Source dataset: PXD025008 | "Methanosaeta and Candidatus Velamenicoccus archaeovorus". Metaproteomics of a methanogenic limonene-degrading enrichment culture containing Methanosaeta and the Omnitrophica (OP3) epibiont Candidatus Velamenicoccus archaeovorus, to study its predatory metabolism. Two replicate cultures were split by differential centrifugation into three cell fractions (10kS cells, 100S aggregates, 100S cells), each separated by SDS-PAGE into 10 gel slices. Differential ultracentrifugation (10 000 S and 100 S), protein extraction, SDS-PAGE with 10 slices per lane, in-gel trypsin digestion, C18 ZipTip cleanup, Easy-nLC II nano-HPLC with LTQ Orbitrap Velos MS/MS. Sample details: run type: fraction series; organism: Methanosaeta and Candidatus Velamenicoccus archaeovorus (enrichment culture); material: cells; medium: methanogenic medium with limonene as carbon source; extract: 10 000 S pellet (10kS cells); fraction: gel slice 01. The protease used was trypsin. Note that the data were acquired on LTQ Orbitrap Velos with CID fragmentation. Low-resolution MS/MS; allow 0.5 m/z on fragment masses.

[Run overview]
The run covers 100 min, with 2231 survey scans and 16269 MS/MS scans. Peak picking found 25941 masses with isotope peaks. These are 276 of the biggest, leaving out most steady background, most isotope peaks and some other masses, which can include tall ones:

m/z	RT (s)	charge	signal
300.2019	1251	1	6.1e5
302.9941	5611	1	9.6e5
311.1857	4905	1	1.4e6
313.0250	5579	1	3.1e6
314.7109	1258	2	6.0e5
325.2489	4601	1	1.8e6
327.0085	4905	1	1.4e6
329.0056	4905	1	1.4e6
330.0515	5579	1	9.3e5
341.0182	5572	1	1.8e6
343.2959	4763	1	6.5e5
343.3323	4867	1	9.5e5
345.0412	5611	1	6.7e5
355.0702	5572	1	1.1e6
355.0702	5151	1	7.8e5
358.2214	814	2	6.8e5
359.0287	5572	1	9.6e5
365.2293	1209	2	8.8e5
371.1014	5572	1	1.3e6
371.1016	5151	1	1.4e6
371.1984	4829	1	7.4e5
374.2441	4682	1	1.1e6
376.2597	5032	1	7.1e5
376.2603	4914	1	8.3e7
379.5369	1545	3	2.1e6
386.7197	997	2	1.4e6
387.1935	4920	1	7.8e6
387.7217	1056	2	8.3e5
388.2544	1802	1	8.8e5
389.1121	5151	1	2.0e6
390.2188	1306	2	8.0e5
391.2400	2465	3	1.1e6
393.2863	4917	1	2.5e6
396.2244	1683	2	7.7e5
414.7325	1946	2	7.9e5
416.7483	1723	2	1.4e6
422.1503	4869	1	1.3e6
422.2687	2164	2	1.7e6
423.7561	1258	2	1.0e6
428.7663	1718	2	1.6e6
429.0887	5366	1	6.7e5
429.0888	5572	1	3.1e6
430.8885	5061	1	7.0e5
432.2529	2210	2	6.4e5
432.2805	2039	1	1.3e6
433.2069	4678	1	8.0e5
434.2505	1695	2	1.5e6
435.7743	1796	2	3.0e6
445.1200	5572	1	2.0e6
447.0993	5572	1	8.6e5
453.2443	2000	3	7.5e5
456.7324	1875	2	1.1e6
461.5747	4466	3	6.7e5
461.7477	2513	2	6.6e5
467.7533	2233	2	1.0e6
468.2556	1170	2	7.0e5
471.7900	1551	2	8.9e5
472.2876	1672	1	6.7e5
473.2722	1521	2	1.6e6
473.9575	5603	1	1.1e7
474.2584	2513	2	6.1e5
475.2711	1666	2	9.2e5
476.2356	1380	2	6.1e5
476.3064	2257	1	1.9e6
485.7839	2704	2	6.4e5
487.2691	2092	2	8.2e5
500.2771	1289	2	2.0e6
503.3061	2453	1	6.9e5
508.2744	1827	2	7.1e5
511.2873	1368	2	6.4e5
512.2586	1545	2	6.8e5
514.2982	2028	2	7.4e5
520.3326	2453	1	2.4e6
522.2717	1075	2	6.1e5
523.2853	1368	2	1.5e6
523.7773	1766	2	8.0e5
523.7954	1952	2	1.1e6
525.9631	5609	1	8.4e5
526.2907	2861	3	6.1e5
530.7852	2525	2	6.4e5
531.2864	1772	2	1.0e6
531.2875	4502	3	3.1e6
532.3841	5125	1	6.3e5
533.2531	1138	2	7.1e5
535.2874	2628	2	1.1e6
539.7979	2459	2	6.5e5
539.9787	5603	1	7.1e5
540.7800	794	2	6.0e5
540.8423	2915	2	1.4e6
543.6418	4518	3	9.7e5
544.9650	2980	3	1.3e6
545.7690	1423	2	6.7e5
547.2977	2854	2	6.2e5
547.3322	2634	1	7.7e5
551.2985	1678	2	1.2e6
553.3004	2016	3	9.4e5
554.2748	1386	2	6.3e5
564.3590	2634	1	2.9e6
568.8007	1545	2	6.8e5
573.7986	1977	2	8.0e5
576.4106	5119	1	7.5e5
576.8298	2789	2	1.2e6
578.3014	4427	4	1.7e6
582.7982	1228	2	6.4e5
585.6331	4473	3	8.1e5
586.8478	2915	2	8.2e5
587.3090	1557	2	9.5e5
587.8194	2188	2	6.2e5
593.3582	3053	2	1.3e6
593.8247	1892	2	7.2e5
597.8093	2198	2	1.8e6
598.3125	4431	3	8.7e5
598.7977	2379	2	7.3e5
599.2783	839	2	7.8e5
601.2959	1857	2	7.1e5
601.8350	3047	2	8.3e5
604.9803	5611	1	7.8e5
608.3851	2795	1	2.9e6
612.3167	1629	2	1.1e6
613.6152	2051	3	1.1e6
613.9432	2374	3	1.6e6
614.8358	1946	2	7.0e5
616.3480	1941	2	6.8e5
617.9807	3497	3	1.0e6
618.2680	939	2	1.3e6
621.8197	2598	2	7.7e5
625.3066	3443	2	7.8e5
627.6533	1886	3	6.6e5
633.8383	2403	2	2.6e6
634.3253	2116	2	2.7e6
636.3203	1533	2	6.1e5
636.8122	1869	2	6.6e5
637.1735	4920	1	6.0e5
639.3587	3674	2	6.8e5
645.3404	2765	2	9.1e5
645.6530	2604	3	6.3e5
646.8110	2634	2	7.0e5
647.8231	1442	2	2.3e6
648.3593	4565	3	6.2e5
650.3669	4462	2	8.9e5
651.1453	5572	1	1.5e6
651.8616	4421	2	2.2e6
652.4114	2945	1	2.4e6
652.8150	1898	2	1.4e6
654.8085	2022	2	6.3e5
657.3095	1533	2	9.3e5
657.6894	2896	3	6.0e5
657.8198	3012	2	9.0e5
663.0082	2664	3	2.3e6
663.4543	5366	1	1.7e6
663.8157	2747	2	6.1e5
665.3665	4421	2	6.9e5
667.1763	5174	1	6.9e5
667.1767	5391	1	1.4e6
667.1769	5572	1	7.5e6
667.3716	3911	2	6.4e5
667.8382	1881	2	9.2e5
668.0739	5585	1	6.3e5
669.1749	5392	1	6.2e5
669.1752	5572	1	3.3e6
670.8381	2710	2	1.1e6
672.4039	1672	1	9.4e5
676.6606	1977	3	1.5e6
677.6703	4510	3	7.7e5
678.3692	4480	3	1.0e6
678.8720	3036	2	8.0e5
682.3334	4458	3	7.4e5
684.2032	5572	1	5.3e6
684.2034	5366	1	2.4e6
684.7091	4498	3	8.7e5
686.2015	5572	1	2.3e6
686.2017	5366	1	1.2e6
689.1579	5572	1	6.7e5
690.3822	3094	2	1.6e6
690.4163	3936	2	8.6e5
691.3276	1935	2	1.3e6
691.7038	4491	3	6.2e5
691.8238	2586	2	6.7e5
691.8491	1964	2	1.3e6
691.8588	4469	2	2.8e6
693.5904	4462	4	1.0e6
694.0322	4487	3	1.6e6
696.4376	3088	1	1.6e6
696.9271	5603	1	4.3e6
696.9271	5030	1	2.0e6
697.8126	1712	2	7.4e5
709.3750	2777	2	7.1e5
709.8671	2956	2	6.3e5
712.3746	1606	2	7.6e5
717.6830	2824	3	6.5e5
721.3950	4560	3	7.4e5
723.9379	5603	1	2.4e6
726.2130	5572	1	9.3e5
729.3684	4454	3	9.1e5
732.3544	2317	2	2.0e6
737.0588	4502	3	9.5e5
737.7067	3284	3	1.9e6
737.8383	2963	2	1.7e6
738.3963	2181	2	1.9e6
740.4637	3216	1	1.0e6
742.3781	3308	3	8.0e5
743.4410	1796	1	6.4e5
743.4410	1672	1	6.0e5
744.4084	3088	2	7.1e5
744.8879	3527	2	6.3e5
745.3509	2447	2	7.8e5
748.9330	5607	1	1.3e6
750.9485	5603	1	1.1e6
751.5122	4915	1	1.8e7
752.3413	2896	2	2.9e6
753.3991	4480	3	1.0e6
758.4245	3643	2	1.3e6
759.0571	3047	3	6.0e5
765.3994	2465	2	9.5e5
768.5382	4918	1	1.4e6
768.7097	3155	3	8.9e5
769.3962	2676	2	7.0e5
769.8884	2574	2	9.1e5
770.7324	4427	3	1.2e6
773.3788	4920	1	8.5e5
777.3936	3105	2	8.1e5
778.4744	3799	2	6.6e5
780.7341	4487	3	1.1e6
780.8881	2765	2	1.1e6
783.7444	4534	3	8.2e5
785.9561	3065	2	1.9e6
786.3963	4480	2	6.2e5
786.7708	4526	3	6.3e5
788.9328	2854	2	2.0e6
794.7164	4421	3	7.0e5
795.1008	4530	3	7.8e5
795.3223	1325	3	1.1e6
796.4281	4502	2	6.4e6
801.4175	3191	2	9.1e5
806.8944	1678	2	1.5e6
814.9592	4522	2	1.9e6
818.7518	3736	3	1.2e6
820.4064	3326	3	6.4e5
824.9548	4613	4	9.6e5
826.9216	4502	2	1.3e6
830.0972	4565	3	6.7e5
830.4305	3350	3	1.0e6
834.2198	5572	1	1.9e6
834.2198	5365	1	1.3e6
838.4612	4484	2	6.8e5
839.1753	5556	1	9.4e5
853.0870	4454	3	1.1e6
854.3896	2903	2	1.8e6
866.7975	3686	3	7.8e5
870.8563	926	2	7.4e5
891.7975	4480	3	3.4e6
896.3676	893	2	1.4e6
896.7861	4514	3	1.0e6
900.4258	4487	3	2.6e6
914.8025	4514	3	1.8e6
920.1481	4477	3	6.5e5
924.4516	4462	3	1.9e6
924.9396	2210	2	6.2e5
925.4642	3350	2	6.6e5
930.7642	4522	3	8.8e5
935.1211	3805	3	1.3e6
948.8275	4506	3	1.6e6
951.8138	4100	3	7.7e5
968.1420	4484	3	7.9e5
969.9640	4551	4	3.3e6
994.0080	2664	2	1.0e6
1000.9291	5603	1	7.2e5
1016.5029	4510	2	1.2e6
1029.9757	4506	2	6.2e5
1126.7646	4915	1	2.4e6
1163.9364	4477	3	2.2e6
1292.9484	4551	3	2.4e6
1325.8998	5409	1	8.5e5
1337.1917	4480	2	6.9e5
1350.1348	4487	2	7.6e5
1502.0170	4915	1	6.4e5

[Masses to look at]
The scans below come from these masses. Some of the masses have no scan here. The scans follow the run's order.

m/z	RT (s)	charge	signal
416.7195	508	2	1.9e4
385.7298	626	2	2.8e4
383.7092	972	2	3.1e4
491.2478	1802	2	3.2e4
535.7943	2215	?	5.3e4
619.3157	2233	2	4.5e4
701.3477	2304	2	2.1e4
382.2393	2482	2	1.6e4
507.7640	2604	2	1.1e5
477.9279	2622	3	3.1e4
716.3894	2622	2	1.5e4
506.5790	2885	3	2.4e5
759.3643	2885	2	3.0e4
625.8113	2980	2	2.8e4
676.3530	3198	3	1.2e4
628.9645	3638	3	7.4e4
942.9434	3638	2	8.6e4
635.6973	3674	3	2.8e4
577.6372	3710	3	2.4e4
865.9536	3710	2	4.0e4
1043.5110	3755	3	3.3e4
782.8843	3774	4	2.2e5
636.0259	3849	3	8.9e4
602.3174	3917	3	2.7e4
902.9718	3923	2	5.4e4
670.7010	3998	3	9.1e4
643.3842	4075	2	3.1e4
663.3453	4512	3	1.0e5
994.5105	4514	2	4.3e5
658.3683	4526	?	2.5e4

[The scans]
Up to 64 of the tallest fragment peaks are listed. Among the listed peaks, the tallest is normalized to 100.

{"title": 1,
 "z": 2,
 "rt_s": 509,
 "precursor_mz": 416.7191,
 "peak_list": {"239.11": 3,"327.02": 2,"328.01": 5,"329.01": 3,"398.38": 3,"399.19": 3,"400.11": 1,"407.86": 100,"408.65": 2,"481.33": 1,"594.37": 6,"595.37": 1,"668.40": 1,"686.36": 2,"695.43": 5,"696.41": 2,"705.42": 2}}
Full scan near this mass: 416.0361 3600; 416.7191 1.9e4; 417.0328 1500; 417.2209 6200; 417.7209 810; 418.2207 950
Peaks accounted for: b2 239.11, precursor-H2O++ 407.86, y6 594.37, y6 isotope 595.37, b7-H2O 668.40, b7 686.36, y7 695.43, y7 isotope 696.41
Peptide matches:
#1 HTIGGGYK, 90%

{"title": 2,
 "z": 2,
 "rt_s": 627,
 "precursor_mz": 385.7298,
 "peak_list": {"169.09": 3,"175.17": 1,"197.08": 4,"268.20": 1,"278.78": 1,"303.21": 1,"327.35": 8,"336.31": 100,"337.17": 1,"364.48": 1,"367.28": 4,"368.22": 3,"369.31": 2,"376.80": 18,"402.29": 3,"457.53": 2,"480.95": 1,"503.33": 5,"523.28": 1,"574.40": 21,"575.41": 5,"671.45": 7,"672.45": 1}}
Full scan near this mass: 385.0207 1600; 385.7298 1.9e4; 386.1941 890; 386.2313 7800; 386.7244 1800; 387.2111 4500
Peaks accounted for: a2 169.09, y1 175.17, b2 197.08, b3 268.20, y2 303.21, y6-H2O++ 327.35, y6++ 336.31, precursor-H2O++ 376.80, y3 402.29, y4 503.33, y5 574.40, y5 isotope 575.41, y6 671.45, y6 isotope 672.45
Peptide matches:
#1 VPATVQR, 99%

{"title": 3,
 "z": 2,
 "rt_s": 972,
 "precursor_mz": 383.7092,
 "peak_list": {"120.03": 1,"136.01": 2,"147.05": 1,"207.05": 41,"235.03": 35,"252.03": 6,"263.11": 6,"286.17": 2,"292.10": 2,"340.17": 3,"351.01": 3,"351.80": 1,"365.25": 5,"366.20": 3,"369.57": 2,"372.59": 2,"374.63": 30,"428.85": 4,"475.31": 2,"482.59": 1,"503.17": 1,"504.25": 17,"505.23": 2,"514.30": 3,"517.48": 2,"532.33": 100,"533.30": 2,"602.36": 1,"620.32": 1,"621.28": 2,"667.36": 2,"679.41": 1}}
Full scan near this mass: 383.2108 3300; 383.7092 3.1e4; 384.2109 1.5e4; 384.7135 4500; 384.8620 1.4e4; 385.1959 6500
Peaks accounted for: a2 207.05, b2 235.03, y7++ 340.17, a4 365.25, precursor-H2O++ 374.63, b6-NH3 504.25, b6-NH3 isotope 505.23, y6-H2O 514.30, y6 532.33, y6 isotope 533.30, b7 620.32
Peptide matches:
#1 SFGTGAVK, 80%
#2 something unlisted, 20%

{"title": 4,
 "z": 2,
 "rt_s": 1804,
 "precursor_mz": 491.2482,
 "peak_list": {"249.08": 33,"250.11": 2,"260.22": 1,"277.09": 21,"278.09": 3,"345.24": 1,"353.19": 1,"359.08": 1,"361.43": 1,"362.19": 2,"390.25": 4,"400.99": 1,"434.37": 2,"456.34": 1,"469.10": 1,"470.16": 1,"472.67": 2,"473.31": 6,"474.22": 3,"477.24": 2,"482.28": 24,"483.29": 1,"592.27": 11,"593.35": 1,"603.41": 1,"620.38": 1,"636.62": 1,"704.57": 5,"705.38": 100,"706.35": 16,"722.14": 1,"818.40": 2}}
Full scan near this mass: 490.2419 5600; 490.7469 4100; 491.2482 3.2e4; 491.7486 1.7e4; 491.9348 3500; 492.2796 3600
Peaks accounted for: a2 249.08, b2 277.09, b3 390.25, precursor-H2O++ 482.28, y6 592.27, y6 isotope 593.35, y7 705.38, y7 isotope 706.35, y8 818.40
Peptide matches:
#1 YILDDSGAK, 99%

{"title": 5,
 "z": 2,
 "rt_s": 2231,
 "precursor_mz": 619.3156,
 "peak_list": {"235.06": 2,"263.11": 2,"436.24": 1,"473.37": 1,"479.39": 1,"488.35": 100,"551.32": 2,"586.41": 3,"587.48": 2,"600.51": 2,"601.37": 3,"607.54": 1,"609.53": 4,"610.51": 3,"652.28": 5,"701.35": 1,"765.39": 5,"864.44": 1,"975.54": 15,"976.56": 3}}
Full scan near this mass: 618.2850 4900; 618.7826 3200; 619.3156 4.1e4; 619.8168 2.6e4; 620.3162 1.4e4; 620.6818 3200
Peaks accounted for: a2 235.06, b2 263.11, y4 436.24, b4 473.37, y9++ 488.35, b5 586.41, y6 652.28, y7 765.39, y9 975.54, y9 isotope 976.56
Peptide matches:
#1 YVPIITDGGM(ox)R, 99%

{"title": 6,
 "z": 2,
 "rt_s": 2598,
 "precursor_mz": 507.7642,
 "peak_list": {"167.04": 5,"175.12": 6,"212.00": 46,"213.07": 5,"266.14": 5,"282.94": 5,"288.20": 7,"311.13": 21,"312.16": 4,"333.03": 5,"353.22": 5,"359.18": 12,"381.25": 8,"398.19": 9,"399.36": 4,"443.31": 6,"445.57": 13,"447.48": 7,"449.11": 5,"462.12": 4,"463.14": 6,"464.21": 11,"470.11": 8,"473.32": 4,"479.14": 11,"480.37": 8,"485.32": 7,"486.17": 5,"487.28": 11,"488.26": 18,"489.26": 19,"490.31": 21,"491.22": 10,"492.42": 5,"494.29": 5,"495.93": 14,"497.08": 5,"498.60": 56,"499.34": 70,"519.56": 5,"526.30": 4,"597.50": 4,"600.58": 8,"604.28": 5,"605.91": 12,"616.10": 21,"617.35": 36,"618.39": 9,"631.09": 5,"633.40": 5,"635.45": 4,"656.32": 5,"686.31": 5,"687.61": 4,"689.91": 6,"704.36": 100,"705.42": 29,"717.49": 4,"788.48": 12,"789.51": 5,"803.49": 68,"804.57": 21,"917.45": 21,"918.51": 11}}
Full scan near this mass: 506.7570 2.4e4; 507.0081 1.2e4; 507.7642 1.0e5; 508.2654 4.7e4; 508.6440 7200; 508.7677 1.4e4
Peaks accounted for: no assignments
Peptide matches: no confident match

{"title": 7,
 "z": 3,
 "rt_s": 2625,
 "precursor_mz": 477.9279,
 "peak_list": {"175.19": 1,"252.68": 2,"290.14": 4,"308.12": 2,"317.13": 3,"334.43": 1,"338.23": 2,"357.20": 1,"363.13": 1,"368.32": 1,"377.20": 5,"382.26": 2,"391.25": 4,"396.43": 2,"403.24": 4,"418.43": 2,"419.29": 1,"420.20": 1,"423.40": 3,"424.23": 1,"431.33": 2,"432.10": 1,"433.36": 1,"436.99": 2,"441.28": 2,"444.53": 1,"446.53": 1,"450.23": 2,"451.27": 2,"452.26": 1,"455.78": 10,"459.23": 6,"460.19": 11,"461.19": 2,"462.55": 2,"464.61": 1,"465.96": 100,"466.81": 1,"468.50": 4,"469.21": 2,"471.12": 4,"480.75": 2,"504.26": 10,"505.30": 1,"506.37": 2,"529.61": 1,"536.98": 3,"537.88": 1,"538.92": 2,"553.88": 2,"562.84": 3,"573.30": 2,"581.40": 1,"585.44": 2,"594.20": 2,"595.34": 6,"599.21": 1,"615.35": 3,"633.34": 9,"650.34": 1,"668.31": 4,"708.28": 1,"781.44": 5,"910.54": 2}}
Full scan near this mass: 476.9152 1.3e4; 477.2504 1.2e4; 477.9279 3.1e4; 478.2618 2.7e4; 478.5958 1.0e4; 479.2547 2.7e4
Peaks accounted for: y4++ 252.68, y2 290.14, y5++ 317.13, y3 403.24, b8-H2O++ 455.78, y8-H2O++ 465.96, y4 504.26, y4 isotope 505.30, y9++ 538.92, b10-H2O++ 562.84, y10++ 595.34, y5-H2O 615.35, y5 633.34, b7-H2O 781.44, b8-H2O 910.54
Peptide matches:
#1 EIIKDSIETIDR, 99%

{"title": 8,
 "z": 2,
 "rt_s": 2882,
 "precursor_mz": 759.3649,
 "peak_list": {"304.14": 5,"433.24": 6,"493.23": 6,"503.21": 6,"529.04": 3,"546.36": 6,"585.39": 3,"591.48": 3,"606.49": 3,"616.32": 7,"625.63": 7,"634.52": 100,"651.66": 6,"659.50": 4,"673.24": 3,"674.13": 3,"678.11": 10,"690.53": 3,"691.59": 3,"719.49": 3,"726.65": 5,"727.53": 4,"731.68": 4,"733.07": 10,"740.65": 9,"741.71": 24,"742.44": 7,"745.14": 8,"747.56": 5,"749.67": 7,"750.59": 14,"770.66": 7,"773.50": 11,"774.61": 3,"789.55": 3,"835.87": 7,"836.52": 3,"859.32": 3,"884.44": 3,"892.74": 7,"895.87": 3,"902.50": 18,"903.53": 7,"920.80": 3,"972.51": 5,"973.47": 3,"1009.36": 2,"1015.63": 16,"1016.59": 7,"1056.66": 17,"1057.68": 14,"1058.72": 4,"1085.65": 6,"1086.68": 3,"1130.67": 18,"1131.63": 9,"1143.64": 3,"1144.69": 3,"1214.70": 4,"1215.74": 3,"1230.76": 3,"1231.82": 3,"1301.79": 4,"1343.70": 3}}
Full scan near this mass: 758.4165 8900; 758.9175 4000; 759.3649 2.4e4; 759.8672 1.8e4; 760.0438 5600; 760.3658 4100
Peaks accounted for: y2 304.14, y3 433.24, b4 503.21, y4 546.36, b5 616.32, y10++ 634.52, y5 659.50, y11++ 678.11, precursor-H2O++ 750.59, y6 773.50, y6 isotope 774.61, b7 859.32, y7-H2O 884.44, y7 902.50, y7 isotope 903.53, b8 972.51, b8 isotope 973.47, y8 1015.63, y8 isotope 1016.59, b9 1085.65, b9 isotope 1086.68, y9 1130.67, y9 isotope 1131.63, b10 1214.70, b10 isotope 1215.74, b11 1343.70
Peptide matches:
#1 YSHDLENLIEER, 99%

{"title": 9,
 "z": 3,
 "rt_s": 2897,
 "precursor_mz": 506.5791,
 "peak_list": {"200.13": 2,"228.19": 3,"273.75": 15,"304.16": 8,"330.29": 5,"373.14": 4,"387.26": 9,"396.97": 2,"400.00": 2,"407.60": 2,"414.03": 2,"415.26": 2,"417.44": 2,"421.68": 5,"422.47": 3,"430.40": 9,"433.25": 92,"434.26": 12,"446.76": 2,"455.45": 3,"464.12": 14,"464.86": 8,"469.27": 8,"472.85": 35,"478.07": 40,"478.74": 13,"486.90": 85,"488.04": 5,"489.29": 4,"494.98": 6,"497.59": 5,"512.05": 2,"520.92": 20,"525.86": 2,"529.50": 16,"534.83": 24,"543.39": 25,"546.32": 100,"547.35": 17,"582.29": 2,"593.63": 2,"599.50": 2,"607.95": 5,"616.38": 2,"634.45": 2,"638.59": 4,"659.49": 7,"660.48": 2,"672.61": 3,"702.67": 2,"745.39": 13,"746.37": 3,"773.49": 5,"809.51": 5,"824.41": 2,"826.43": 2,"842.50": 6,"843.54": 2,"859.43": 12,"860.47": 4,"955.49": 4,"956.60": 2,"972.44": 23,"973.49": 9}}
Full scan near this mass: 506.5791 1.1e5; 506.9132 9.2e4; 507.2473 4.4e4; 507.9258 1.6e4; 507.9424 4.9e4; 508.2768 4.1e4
Same neutral mass as scan 8, in a different charge state and at about the same time. Recurring here: scan 8's b7, b8, y2, y3, y4, y5 and y6.
Peaks accounted for: y4++ 273.75, y2 304.16, y5++ 330.29, b6++ 373.14, y6++ 387.26, b7++ 430.40, y3 433.25, y3 isotope 434.26, b8++ 486.90, b9++ 543.39, y4 546.32, y4 isotope 547.35, b10++ 607.95, y5 659.49, y5 isotope 660.48, b6 745.39, b6 isotope 746.37, y6 773.49, b7 859.43, b7 isotope 860.47, b8-NH3 955.49, b8-NH3 isotope 956.60, b8 972.44, b8 isotope 973.49
Peptide matches:
#1 YSHDLENLIEER, 99%

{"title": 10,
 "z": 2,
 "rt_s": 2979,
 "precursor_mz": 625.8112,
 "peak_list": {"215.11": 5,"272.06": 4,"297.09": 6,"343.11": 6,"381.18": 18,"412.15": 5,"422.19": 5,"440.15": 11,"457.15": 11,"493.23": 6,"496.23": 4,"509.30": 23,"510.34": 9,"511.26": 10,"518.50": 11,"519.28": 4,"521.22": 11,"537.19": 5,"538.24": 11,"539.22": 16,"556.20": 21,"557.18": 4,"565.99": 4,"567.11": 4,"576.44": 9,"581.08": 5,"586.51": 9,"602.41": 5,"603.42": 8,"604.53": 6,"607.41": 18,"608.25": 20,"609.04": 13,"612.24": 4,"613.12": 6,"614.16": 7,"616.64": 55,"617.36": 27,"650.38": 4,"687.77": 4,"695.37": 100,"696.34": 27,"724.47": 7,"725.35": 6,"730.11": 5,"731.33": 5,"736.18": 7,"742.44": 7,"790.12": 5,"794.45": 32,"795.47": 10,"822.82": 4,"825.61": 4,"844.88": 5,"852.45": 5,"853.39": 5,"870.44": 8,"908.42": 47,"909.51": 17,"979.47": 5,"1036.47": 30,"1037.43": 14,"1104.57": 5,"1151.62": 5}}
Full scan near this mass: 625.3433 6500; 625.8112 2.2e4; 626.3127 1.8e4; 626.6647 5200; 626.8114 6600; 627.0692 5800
Peaks accounted for: b2 215.11, b3 272.06, b4 343.11, y3 381.18, b5-NH3 440.15, b5 457.15, y4 509.30, y4 isotope 510.34, b6-H2O 538.24, b6-NH3 539.22, b6 556.20, b6 isotope 557.18, y10++ 576.44, precursor-H2O++ 616.64, y5 695.37, y5 isotope 696.34, b7 742.44, y6 794.45, y6 isotope 795.47, b8-H2O 852.45, b8-NH3 853.39, b8 870.44, y7 908.42, y7 isotope 909.51, y8 979.47, y9 1036.47, y9 isotope 1037.43, b10 1104.57, y10 1151.62
Peptide matches:
#1 VDGANVWQSFK, 99%

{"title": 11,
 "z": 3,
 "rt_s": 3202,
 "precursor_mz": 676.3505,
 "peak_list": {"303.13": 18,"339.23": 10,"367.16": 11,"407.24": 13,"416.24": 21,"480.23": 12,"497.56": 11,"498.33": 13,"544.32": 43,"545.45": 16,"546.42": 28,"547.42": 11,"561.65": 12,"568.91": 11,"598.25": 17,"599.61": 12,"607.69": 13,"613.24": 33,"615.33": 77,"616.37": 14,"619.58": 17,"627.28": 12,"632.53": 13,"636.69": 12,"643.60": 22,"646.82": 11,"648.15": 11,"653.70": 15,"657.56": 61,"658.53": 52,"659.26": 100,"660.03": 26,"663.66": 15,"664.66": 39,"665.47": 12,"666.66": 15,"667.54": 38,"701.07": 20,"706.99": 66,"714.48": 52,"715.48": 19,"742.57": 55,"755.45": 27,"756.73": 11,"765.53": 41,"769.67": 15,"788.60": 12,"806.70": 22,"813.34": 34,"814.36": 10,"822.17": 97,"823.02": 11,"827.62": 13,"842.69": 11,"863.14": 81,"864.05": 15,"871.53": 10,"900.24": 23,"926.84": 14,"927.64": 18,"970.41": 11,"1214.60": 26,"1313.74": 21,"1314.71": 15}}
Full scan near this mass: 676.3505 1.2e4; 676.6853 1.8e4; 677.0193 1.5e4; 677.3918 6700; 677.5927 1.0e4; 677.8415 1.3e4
Peaks accounted for: y2 303.13, b4-H2O 367.16, y7++ 407.24, y3 416.24, b5-H2O 480.23, b5 498.33, y4 544.32, y4 isotope 545.45, y5 615.33, y5 isotope 616.37, b6 627.28, b13++ 657.56, y13++ 701.07, b14++ 706.99, y6 714.48, y6 isotope 715.48, b15++ 742.57, b8 755.45, y14++ 765.53, b16++ 806.70, y15++ 822.17, b17++ 863.14, y16++ 871.53, y17++ 900.24, b10 970.41, b12 1214.60, b13 1313.74, b13 isotope 1314.71
Peptide matches:
#1 EVGVIEGASQDEVVAQLQR, 99%

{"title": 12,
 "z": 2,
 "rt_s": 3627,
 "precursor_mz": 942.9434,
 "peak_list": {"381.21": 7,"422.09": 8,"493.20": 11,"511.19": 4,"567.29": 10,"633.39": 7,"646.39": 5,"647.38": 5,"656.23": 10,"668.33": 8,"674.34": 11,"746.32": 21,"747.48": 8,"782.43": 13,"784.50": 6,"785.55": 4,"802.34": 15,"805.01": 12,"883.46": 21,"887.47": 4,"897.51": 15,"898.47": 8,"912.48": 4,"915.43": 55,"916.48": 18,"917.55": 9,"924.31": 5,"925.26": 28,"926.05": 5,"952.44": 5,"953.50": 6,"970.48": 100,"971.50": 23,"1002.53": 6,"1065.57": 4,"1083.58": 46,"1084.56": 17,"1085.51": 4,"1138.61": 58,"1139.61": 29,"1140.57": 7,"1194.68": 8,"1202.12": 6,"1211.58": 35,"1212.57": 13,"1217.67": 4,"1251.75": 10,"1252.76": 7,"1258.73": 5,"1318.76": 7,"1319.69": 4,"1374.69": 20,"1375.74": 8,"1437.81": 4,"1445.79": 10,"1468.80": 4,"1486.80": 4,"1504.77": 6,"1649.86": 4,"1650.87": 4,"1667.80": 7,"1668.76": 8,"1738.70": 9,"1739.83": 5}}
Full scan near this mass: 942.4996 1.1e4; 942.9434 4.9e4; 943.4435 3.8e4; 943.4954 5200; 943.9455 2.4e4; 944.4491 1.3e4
Peaks accounted for: y3 381.21, b3-H2O 422.09, b4-H2O 493.20, b4 511.19, y4 567.29, a5 646.39, b5-H2O 656.23, y5 668.33, b5 674.34, y6 782.43, b6-H2O 784.50, b6-H2O isotope 785.55, b6 802.34, y13++ 805.01, y7 883.46, a7 887.47, b7-H2O 897.51, b7 915.43, b7 isotope 916.48, y8-H2O 952.44, y8-NH3 953.50, y8 970.48, y8 isotope 971.50, b8 1002.53, y9-H2O 1065.57, y9 1083.58, y9 isotope 1084.56, y10-NH3 1194.68, y10 1211.58, y10 isotope 1212.57, b10 1217.67, b11 1318.76, b11 isotope 1319.69, y11 1374.69, y11 isotope 1375.74, y12 1445.79, b12-H2O 1486.80, b12 1504.77, b13-H2O 1649.86, b13 1667.80, b13 isotope 1668.76, b14 1738.70, b14 isotope 1739.83
Peptide matches:
#1 EFYAYQISTNTWYAK, 99%

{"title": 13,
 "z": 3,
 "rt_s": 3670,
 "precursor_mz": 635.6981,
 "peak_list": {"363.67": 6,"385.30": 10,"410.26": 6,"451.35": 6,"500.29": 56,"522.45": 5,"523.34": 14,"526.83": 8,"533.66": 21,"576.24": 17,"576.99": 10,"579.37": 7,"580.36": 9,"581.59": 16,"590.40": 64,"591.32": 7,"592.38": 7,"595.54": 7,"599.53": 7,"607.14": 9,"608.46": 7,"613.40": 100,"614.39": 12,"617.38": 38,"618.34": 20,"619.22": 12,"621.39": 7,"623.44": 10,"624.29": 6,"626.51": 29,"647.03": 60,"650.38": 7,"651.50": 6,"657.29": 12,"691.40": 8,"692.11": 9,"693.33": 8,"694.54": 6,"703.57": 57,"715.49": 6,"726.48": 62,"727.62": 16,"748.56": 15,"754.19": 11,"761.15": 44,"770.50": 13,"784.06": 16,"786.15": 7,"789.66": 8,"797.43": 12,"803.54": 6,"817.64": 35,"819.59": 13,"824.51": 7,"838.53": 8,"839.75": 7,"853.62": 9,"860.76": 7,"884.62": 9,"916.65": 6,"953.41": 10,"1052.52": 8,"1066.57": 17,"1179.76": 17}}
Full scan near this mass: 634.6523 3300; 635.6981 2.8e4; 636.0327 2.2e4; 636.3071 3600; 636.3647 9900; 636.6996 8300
Peaks accounted for: y6++ 363.67, y3 385.30, b5 410.26, y4 500.29, b6 523.34, b12++ 590.40, y5 613.40, y5 isotope 614.39, a7 623.44, b13++ 647.03, y12++ 692.11, b14++ 703.57, y6 726.48, y6 isotope 727.62, y13++ 748.56, b15++ 761.15, y14++ 784.06, b16++ 817.64, y15++ 819.59, b11 1066.57, b12 1179.76
Peptide matches:
#1 GPIAAIKNGDEILIDLPR, 99%

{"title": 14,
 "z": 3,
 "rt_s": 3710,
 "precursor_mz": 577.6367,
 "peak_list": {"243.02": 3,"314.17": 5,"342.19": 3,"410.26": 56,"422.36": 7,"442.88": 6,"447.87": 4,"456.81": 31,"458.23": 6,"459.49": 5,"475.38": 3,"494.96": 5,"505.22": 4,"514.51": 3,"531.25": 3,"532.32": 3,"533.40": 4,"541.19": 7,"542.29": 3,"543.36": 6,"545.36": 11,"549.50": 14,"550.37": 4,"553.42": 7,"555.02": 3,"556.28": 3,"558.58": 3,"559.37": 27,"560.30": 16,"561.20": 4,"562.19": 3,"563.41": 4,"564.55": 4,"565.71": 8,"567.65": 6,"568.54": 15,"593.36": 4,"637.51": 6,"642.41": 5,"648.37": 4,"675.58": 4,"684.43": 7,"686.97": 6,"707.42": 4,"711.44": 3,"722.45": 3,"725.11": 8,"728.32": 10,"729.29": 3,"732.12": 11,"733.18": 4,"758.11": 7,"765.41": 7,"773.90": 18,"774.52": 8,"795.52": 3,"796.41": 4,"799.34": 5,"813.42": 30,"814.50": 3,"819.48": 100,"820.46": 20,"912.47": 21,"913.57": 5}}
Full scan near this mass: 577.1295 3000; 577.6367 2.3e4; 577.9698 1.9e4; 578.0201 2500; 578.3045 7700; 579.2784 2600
Peaks accounted for: y7++ 410.26, b10++ 456.81, b5 458.23, y10++ 545.36, y5 593.36, b7 642.41, y6 722.45, y15++ 773.90, b9 813.42, b9 isotope 814.50, y7 819.48, y7 isotope 820.46, b10 912.47, b10 isotope 913.57
Peptide matches:
#1 AISDAIAGNVPEGFELK, 90%

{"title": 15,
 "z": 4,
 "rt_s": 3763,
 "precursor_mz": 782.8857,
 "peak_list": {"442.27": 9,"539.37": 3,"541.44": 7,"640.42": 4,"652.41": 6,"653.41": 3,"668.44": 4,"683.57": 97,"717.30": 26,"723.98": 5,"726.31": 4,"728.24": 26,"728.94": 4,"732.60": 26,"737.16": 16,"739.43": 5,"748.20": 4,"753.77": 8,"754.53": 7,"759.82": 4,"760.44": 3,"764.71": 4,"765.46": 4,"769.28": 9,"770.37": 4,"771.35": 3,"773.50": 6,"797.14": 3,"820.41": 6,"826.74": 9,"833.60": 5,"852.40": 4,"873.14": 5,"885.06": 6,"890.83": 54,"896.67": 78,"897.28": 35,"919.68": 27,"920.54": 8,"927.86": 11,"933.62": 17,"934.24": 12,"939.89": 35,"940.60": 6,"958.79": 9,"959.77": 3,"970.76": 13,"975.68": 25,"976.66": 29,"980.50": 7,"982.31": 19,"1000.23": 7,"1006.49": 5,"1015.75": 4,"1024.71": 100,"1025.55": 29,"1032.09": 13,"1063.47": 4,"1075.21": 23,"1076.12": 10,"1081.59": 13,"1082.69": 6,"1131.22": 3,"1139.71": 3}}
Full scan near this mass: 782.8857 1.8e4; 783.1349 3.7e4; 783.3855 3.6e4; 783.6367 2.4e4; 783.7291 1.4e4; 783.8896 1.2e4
Peaks accounted for: b4 442.27, b5 539.37, b6 652.41, y18+++ 683.57, y19+++ 717.30, b14++ 732.60, b7 739.43, y22+++ 826.74, y14++ 833.60, b8 852.40, y15++ 890.83, y24+++ 896.67, y16++ 919.68, b18++ 933.62, y25+++ 939.89, b9 980.50, y26+++ 982.31, y18++ 1024.71, y19++ 1075.21, b10 1081.59, b10 isotope 1082.69
Peptide matches:
#1 IAQEPISLQTPIGDEGDTHFGDFIEDKR, 99%

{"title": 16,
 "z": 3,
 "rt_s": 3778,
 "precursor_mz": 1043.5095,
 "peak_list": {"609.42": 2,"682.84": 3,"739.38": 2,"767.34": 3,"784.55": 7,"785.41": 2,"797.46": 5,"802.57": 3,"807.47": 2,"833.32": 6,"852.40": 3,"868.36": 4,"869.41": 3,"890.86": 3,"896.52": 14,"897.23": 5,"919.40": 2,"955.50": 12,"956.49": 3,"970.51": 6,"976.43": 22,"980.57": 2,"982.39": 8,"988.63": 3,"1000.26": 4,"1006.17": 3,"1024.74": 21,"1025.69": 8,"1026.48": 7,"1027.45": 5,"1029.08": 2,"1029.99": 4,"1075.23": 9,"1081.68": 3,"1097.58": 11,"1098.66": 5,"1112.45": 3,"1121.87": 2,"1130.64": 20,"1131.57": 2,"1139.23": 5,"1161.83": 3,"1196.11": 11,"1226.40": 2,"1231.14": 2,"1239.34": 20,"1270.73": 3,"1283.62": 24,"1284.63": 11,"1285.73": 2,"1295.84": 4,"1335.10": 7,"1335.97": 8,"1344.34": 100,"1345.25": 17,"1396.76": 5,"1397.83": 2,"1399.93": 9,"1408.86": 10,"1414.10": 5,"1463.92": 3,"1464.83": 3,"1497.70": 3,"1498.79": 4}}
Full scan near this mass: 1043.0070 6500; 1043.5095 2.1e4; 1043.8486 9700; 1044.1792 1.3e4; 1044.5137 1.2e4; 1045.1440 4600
The same neutral mass as scan 15, at another charge and at about the same time. The peaks in common include scan 15's b7, b8, b9, b10, y16++, y18++, y19++ and y24+++.
Peaks accounted for: b7 739.38, y6 807.47, b8 852.40, y24+++ 896.52, y16++ 919.40, y17++ or y26-H2O+++ 976.43, b9 980.57, y18++ 1024.74, y19++ 1075.23, b10 1081.68, y20++ 1139.23, y22++ 1239.34, y23++ 1295.84, y24++ 1344.34, y25-H2O++ 1399.93, y25++ 1408.86
Peptide matches:
#1 IAQEPISLQTPIGDEGDTHFGDFIEDKR, 99%

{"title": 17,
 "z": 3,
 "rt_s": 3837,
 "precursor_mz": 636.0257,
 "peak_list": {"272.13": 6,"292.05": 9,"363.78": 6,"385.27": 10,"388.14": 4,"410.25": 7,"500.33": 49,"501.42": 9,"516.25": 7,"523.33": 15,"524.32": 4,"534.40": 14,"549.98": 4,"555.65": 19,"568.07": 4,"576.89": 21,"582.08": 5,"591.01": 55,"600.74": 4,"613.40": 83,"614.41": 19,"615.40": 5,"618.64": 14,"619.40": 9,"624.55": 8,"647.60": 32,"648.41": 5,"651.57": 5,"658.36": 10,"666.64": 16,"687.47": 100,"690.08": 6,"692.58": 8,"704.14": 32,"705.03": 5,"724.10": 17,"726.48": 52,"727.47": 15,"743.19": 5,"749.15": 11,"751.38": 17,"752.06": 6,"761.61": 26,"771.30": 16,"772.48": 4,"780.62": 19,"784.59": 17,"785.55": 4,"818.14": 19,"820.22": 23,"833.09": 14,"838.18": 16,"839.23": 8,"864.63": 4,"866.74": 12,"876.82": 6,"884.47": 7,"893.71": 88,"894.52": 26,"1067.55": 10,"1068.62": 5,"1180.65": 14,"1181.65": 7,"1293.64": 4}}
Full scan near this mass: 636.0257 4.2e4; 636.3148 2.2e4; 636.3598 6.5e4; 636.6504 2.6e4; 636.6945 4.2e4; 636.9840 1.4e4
Compared with scan 13, this peptide measures about 0.98 Da heavier. Shared peaks include scan 13's b6, b15++, y3, y4, y5, y6, y6++ and y12++.
Peaks accounted for: y2 272.13, y6++ 363.78, y3 385.27, b5 410.25, y4 500.33, y4 isotope 501.42, b6 523.33, b6 isotope 524.32, b11++ 534.40, b12++ 591.01, y5 613.40, y5 isotope 614.41, b13++ 647.60, b7 651.57, y12++ 692.58, b14++ 704.14, y6 726.48, y6 isotope 727.47, y13++ 749.15, b15++ 761.61, y14++ 784.59, b16++ 818.14, y15++ 820.22, b17++ 866.74, y16++ 876.82, b11 1067.55, b11 isotope 1068.62, b12 1180.65, b12 isotope 1181.65, b13 1293.64
Peptide matches:
#1 GPIAAIKN(deam)GDEILIDLPR, 95%

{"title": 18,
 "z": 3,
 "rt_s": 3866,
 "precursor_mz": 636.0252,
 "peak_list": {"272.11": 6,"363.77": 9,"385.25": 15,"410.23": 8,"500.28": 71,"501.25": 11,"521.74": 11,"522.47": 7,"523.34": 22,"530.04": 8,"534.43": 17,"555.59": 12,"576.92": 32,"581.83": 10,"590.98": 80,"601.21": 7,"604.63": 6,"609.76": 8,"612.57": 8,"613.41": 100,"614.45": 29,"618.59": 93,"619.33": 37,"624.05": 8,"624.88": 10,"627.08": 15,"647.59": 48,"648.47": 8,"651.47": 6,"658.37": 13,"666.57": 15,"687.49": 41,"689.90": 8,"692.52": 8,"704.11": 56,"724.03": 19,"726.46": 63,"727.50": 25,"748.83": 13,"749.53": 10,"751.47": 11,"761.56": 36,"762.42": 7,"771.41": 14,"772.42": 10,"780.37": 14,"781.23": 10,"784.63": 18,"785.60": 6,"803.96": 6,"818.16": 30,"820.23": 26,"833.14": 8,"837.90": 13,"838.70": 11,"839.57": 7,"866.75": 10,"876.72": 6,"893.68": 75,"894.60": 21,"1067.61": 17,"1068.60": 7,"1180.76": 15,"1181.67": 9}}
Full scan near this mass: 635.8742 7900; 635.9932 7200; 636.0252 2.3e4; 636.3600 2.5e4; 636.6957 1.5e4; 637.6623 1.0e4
The same precursor as scan 17 and at about the same time. The peaks in common include that scan's y5, y6, y6++, y12++, y13++, y14++, y15++ and y16++.
Peaks accounted for: y2 272.11, y6++ 363.77, y3 385.25, b5 410.23, y4 500.28, y4 isotope 501.25, b6 523.34, b11++ 534.43, b12-H2O++ 581.83, b12++ 590.98, y5 613.41, y5 isotope 614.45, b13++ 647.59, b7 651.47, y12++ 692.52, b14++ 704.11, y6 726.46, y6 isotope 727.50, y13++ 748.83, b15++ 761.56, y14++ 784.63, b16++ 818.16, y15++ 820.23, b17++ 866.75, y16++ 876.72, b11 1067.61, b11 isotope 1068.60, b12 1180.76, b12 isotope 1181.67
Peptide matches:
#1 GPIAAIKN(deam)GDEILIDLPR, 95%

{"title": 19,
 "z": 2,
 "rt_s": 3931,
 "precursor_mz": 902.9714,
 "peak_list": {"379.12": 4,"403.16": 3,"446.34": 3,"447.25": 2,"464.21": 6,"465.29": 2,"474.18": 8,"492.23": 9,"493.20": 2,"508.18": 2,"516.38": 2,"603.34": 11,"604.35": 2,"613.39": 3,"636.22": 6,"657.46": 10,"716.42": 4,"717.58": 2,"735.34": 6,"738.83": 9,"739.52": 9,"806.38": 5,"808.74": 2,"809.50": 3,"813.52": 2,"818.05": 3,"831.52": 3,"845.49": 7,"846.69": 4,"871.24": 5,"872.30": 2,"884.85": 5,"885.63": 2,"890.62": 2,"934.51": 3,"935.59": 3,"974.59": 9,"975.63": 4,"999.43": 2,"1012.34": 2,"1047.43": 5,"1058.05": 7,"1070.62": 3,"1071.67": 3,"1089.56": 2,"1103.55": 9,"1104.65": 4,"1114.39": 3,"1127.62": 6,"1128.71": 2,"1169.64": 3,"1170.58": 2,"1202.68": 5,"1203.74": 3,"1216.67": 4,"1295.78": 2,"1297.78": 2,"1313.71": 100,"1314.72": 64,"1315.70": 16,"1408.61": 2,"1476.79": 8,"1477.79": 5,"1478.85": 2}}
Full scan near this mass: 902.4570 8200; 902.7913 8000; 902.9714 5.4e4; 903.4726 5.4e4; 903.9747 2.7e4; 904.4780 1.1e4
Peaks accounted for: y3 403.16, a5 464.21, b5-H2O 474.18, b5 492.23, b5 isotope 493.20, y4 516.38, y5 603.34, y5 isotope 604.35, y11++ 657.46, y6 716.42, y6 isotope 717.58, y12++ 738.83, b8-H2O 813.52, y14++ 818.05, b8 831.52, y7 845.49, y8 974.59, y8 isotope 975.63, b10 1089.56, y9 1103.55, y9 isotope 1104.65, b11 1202.68, b11 isotope 1203.74, y10 1216.67, y11-H2O 1295.78, y11 1313.71, y11 isotope 1314.72, y12 1476.79, y12 isotope 1477.79
Peptide matches:
#1 IGSAYPLEEELSLEVR, 99%

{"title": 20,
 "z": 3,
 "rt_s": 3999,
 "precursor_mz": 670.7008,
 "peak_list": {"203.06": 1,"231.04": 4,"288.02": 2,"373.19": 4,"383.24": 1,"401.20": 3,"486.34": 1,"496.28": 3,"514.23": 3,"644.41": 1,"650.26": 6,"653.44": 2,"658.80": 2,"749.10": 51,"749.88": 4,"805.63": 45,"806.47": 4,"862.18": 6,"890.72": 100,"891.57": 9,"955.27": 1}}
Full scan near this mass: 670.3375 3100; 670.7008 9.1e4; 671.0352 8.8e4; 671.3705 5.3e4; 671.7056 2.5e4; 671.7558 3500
Peaks accounted for: a2 203.06, b2 231.04, b3 288.02, a4 373.19, b4 401.20, b5-H2O 496.28, b5 514.23, y14++ 749.10, y15++ 805.63, y16++ 862.18, y17++ 890.72
Peptide matches:
#1 TEGIIPALESSHALAYLPK, 90%

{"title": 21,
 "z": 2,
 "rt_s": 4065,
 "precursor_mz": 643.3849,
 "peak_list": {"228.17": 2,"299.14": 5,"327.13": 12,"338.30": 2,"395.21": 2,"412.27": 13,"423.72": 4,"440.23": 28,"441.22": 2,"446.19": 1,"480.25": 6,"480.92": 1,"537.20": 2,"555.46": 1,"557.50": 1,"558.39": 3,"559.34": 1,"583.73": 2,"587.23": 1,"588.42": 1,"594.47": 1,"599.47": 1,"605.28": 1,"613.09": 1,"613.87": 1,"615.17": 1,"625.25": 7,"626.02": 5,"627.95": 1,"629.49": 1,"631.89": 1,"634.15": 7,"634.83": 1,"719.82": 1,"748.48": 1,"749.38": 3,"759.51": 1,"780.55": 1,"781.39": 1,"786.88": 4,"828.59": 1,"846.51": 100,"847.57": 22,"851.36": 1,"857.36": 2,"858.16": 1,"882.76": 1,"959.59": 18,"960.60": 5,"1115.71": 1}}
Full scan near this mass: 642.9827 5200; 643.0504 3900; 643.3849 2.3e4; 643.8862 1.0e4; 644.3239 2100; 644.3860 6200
Peaks accounted for: b3 228.17, a4 299.14, b4 327.13, a5 412.27, y8++ 423.72, b5 440.23, b5 isotope 441.22, y9++ 480.25, y11++ 558.39, y7 749.38, y8 846.51, y8 isotope 847.57, y9 959.59, y9 isotope 960.60
Peptide matches:
#1 GLGVIPGSGLFLR, 99%

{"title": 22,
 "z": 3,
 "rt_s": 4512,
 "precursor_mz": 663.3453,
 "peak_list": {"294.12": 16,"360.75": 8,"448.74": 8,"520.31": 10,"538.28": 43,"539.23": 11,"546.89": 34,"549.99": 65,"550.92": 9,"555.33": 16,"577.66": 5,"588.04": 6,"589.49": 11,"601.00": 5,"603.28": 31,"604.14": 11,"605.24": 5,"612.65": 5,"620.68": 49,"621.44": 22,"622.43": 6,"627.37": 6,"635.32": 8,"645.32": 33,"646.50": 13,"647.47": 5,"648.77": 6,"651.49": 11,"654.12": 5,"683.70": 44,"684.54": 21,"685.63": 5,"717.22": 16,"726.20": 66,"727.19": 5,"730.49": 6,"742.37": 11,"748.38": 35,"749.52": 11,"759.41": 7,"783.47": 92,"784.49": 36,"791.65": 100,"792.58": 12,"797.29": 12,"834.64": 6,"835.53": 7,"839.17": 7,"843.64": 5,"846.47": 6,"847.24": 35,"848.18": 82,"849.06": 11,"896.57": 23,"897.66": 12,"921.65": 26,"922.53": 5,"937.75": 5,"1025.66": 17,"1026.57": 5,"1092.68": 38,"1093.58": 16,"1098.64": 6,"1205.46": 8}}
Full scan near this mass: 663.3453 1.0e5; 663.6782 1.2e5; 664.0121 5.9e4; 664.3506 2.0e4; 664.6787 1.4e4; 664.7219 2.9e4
Peaks accounted for: y2 294.12, y7++ 448.74, b5-H2O 520.31, b5 538.28, b5 isotope 539.23, b10++ 546.89, b11++ 603.28, y10++ 620.68, b6 635.32, y12++ 726.20, b7-H2O 730.49, b7 748.38, b7 isotope 749.52, y6 783.47, y6 isotope 784.49, b14++ 791.65, b8 835.53, b15++ 848.18, y7 896.57, y7 isotope 897.66, b16++ 921.65, y8 1025.66, y8 isotope 1026.57, b10 1092.68, b10 isotope 1093.58
Peptide matches:
#1 FGVSM(ox)PISQEIYNVLFK, 99%

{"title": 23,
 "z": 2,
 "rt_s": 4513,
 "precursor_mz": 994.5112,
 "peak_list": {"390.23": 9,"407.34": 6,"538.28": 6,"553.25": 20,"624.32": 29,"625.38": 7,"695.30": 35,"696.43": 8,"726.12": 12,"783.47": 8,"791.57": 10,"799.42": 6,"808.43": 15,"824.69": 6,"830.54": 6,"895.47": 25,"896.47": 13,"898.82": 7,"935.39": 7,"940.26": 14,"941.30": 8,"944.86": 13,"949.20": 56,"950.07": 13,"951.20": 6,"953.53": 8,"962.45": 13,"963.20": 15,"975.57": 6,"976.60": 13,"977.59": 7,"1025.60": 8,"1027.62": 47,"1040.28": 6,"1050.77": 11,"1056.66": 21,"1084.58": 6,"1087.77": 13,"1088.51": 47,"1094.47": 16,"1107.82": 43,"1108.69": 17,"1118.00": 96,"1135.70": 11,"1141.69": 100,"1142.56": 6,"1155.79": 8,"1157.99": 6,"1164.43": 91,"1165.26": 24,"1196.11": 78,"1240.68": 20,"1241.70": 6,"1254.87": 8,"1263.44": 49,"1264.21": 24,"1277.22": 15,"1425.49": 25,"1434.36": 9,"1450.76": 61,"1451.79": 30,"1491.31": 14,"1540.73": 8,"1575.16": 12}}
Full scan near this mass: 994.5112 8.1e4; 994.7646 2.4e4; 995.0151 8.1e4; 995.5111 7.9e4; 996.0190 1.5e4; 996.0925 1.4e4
Same neutral mass as scan 22, at another charge and at about the same time. The peaks in common include scan 22's b5, y6, y8 and y12++.
Peaks accounted for: y3-NH3 390.23, y3 407.34, b5 538.28, y12++ 726.12, y6 783.47, y13++ 799.42, a9 935.39, b9 963.20, y8 1025.60, y10 1240.68, y10 isotope 1241.70, y12 1450.76, y12 isotope 1451.79
Peptide matches:
#1 FGVSM(ox)PISQEIYNVLFK, 90%

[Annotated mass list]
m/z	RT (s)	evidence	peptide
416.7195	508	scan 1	HTIGGGYK
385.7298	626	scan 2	VPATVQR
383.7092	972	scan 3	SFGTGAVK (uncertain)
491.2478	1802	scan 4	YILDDSGAK
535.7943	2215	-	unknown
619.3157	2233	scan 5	YVPIITDGGM(ox)R
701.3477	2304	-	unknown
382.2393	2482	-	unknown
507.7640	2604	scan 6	unknown
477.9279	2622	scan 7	EIIKDSIETIDR
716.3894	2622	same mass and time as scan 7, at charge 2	EIIKDSIETIDR
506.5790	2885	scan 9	YSHDLENLIEER
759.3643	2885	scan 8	YSHDLENLIEER
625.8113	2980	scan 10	VDGANVWQSFK
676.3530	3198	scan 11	EVGVIEGASQDEVVAQLQR
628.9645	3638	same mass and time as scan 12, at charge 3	EFYAYQISTNTWYAK
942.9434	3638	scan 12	EFYAYQISTNTWYAK
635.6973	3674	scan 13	GPIAAIKNGDEILIDLPR
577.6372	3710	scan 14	AISDAIAGNVPEGFELK
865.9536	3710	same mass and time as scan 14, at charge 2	AISDAIAGNVPEGFELK
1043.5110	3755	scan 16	IAQEPISLQTPIGDEGDTHFGDFIEDKR
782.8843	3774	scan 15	IAQEPISLQTPIGDEGDTHFGDFIEDKR
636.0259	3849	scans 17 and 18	GPIAAIKN(deam)GDEILIDLPR
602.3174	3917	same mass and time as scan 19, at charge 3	IGSAYPLEEELSLEVR
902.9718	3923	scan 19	IGSAYPLEEELSLEVR
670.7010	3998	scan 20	TEGIIPALESSHALAYLPK
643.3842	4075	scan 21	GLGVIPGSGLFLR
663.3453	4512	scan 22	FGVSM(ox)PISQEIYNVLFK
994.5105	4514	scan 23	FGVSM(ox)PISQEIYNVLFK
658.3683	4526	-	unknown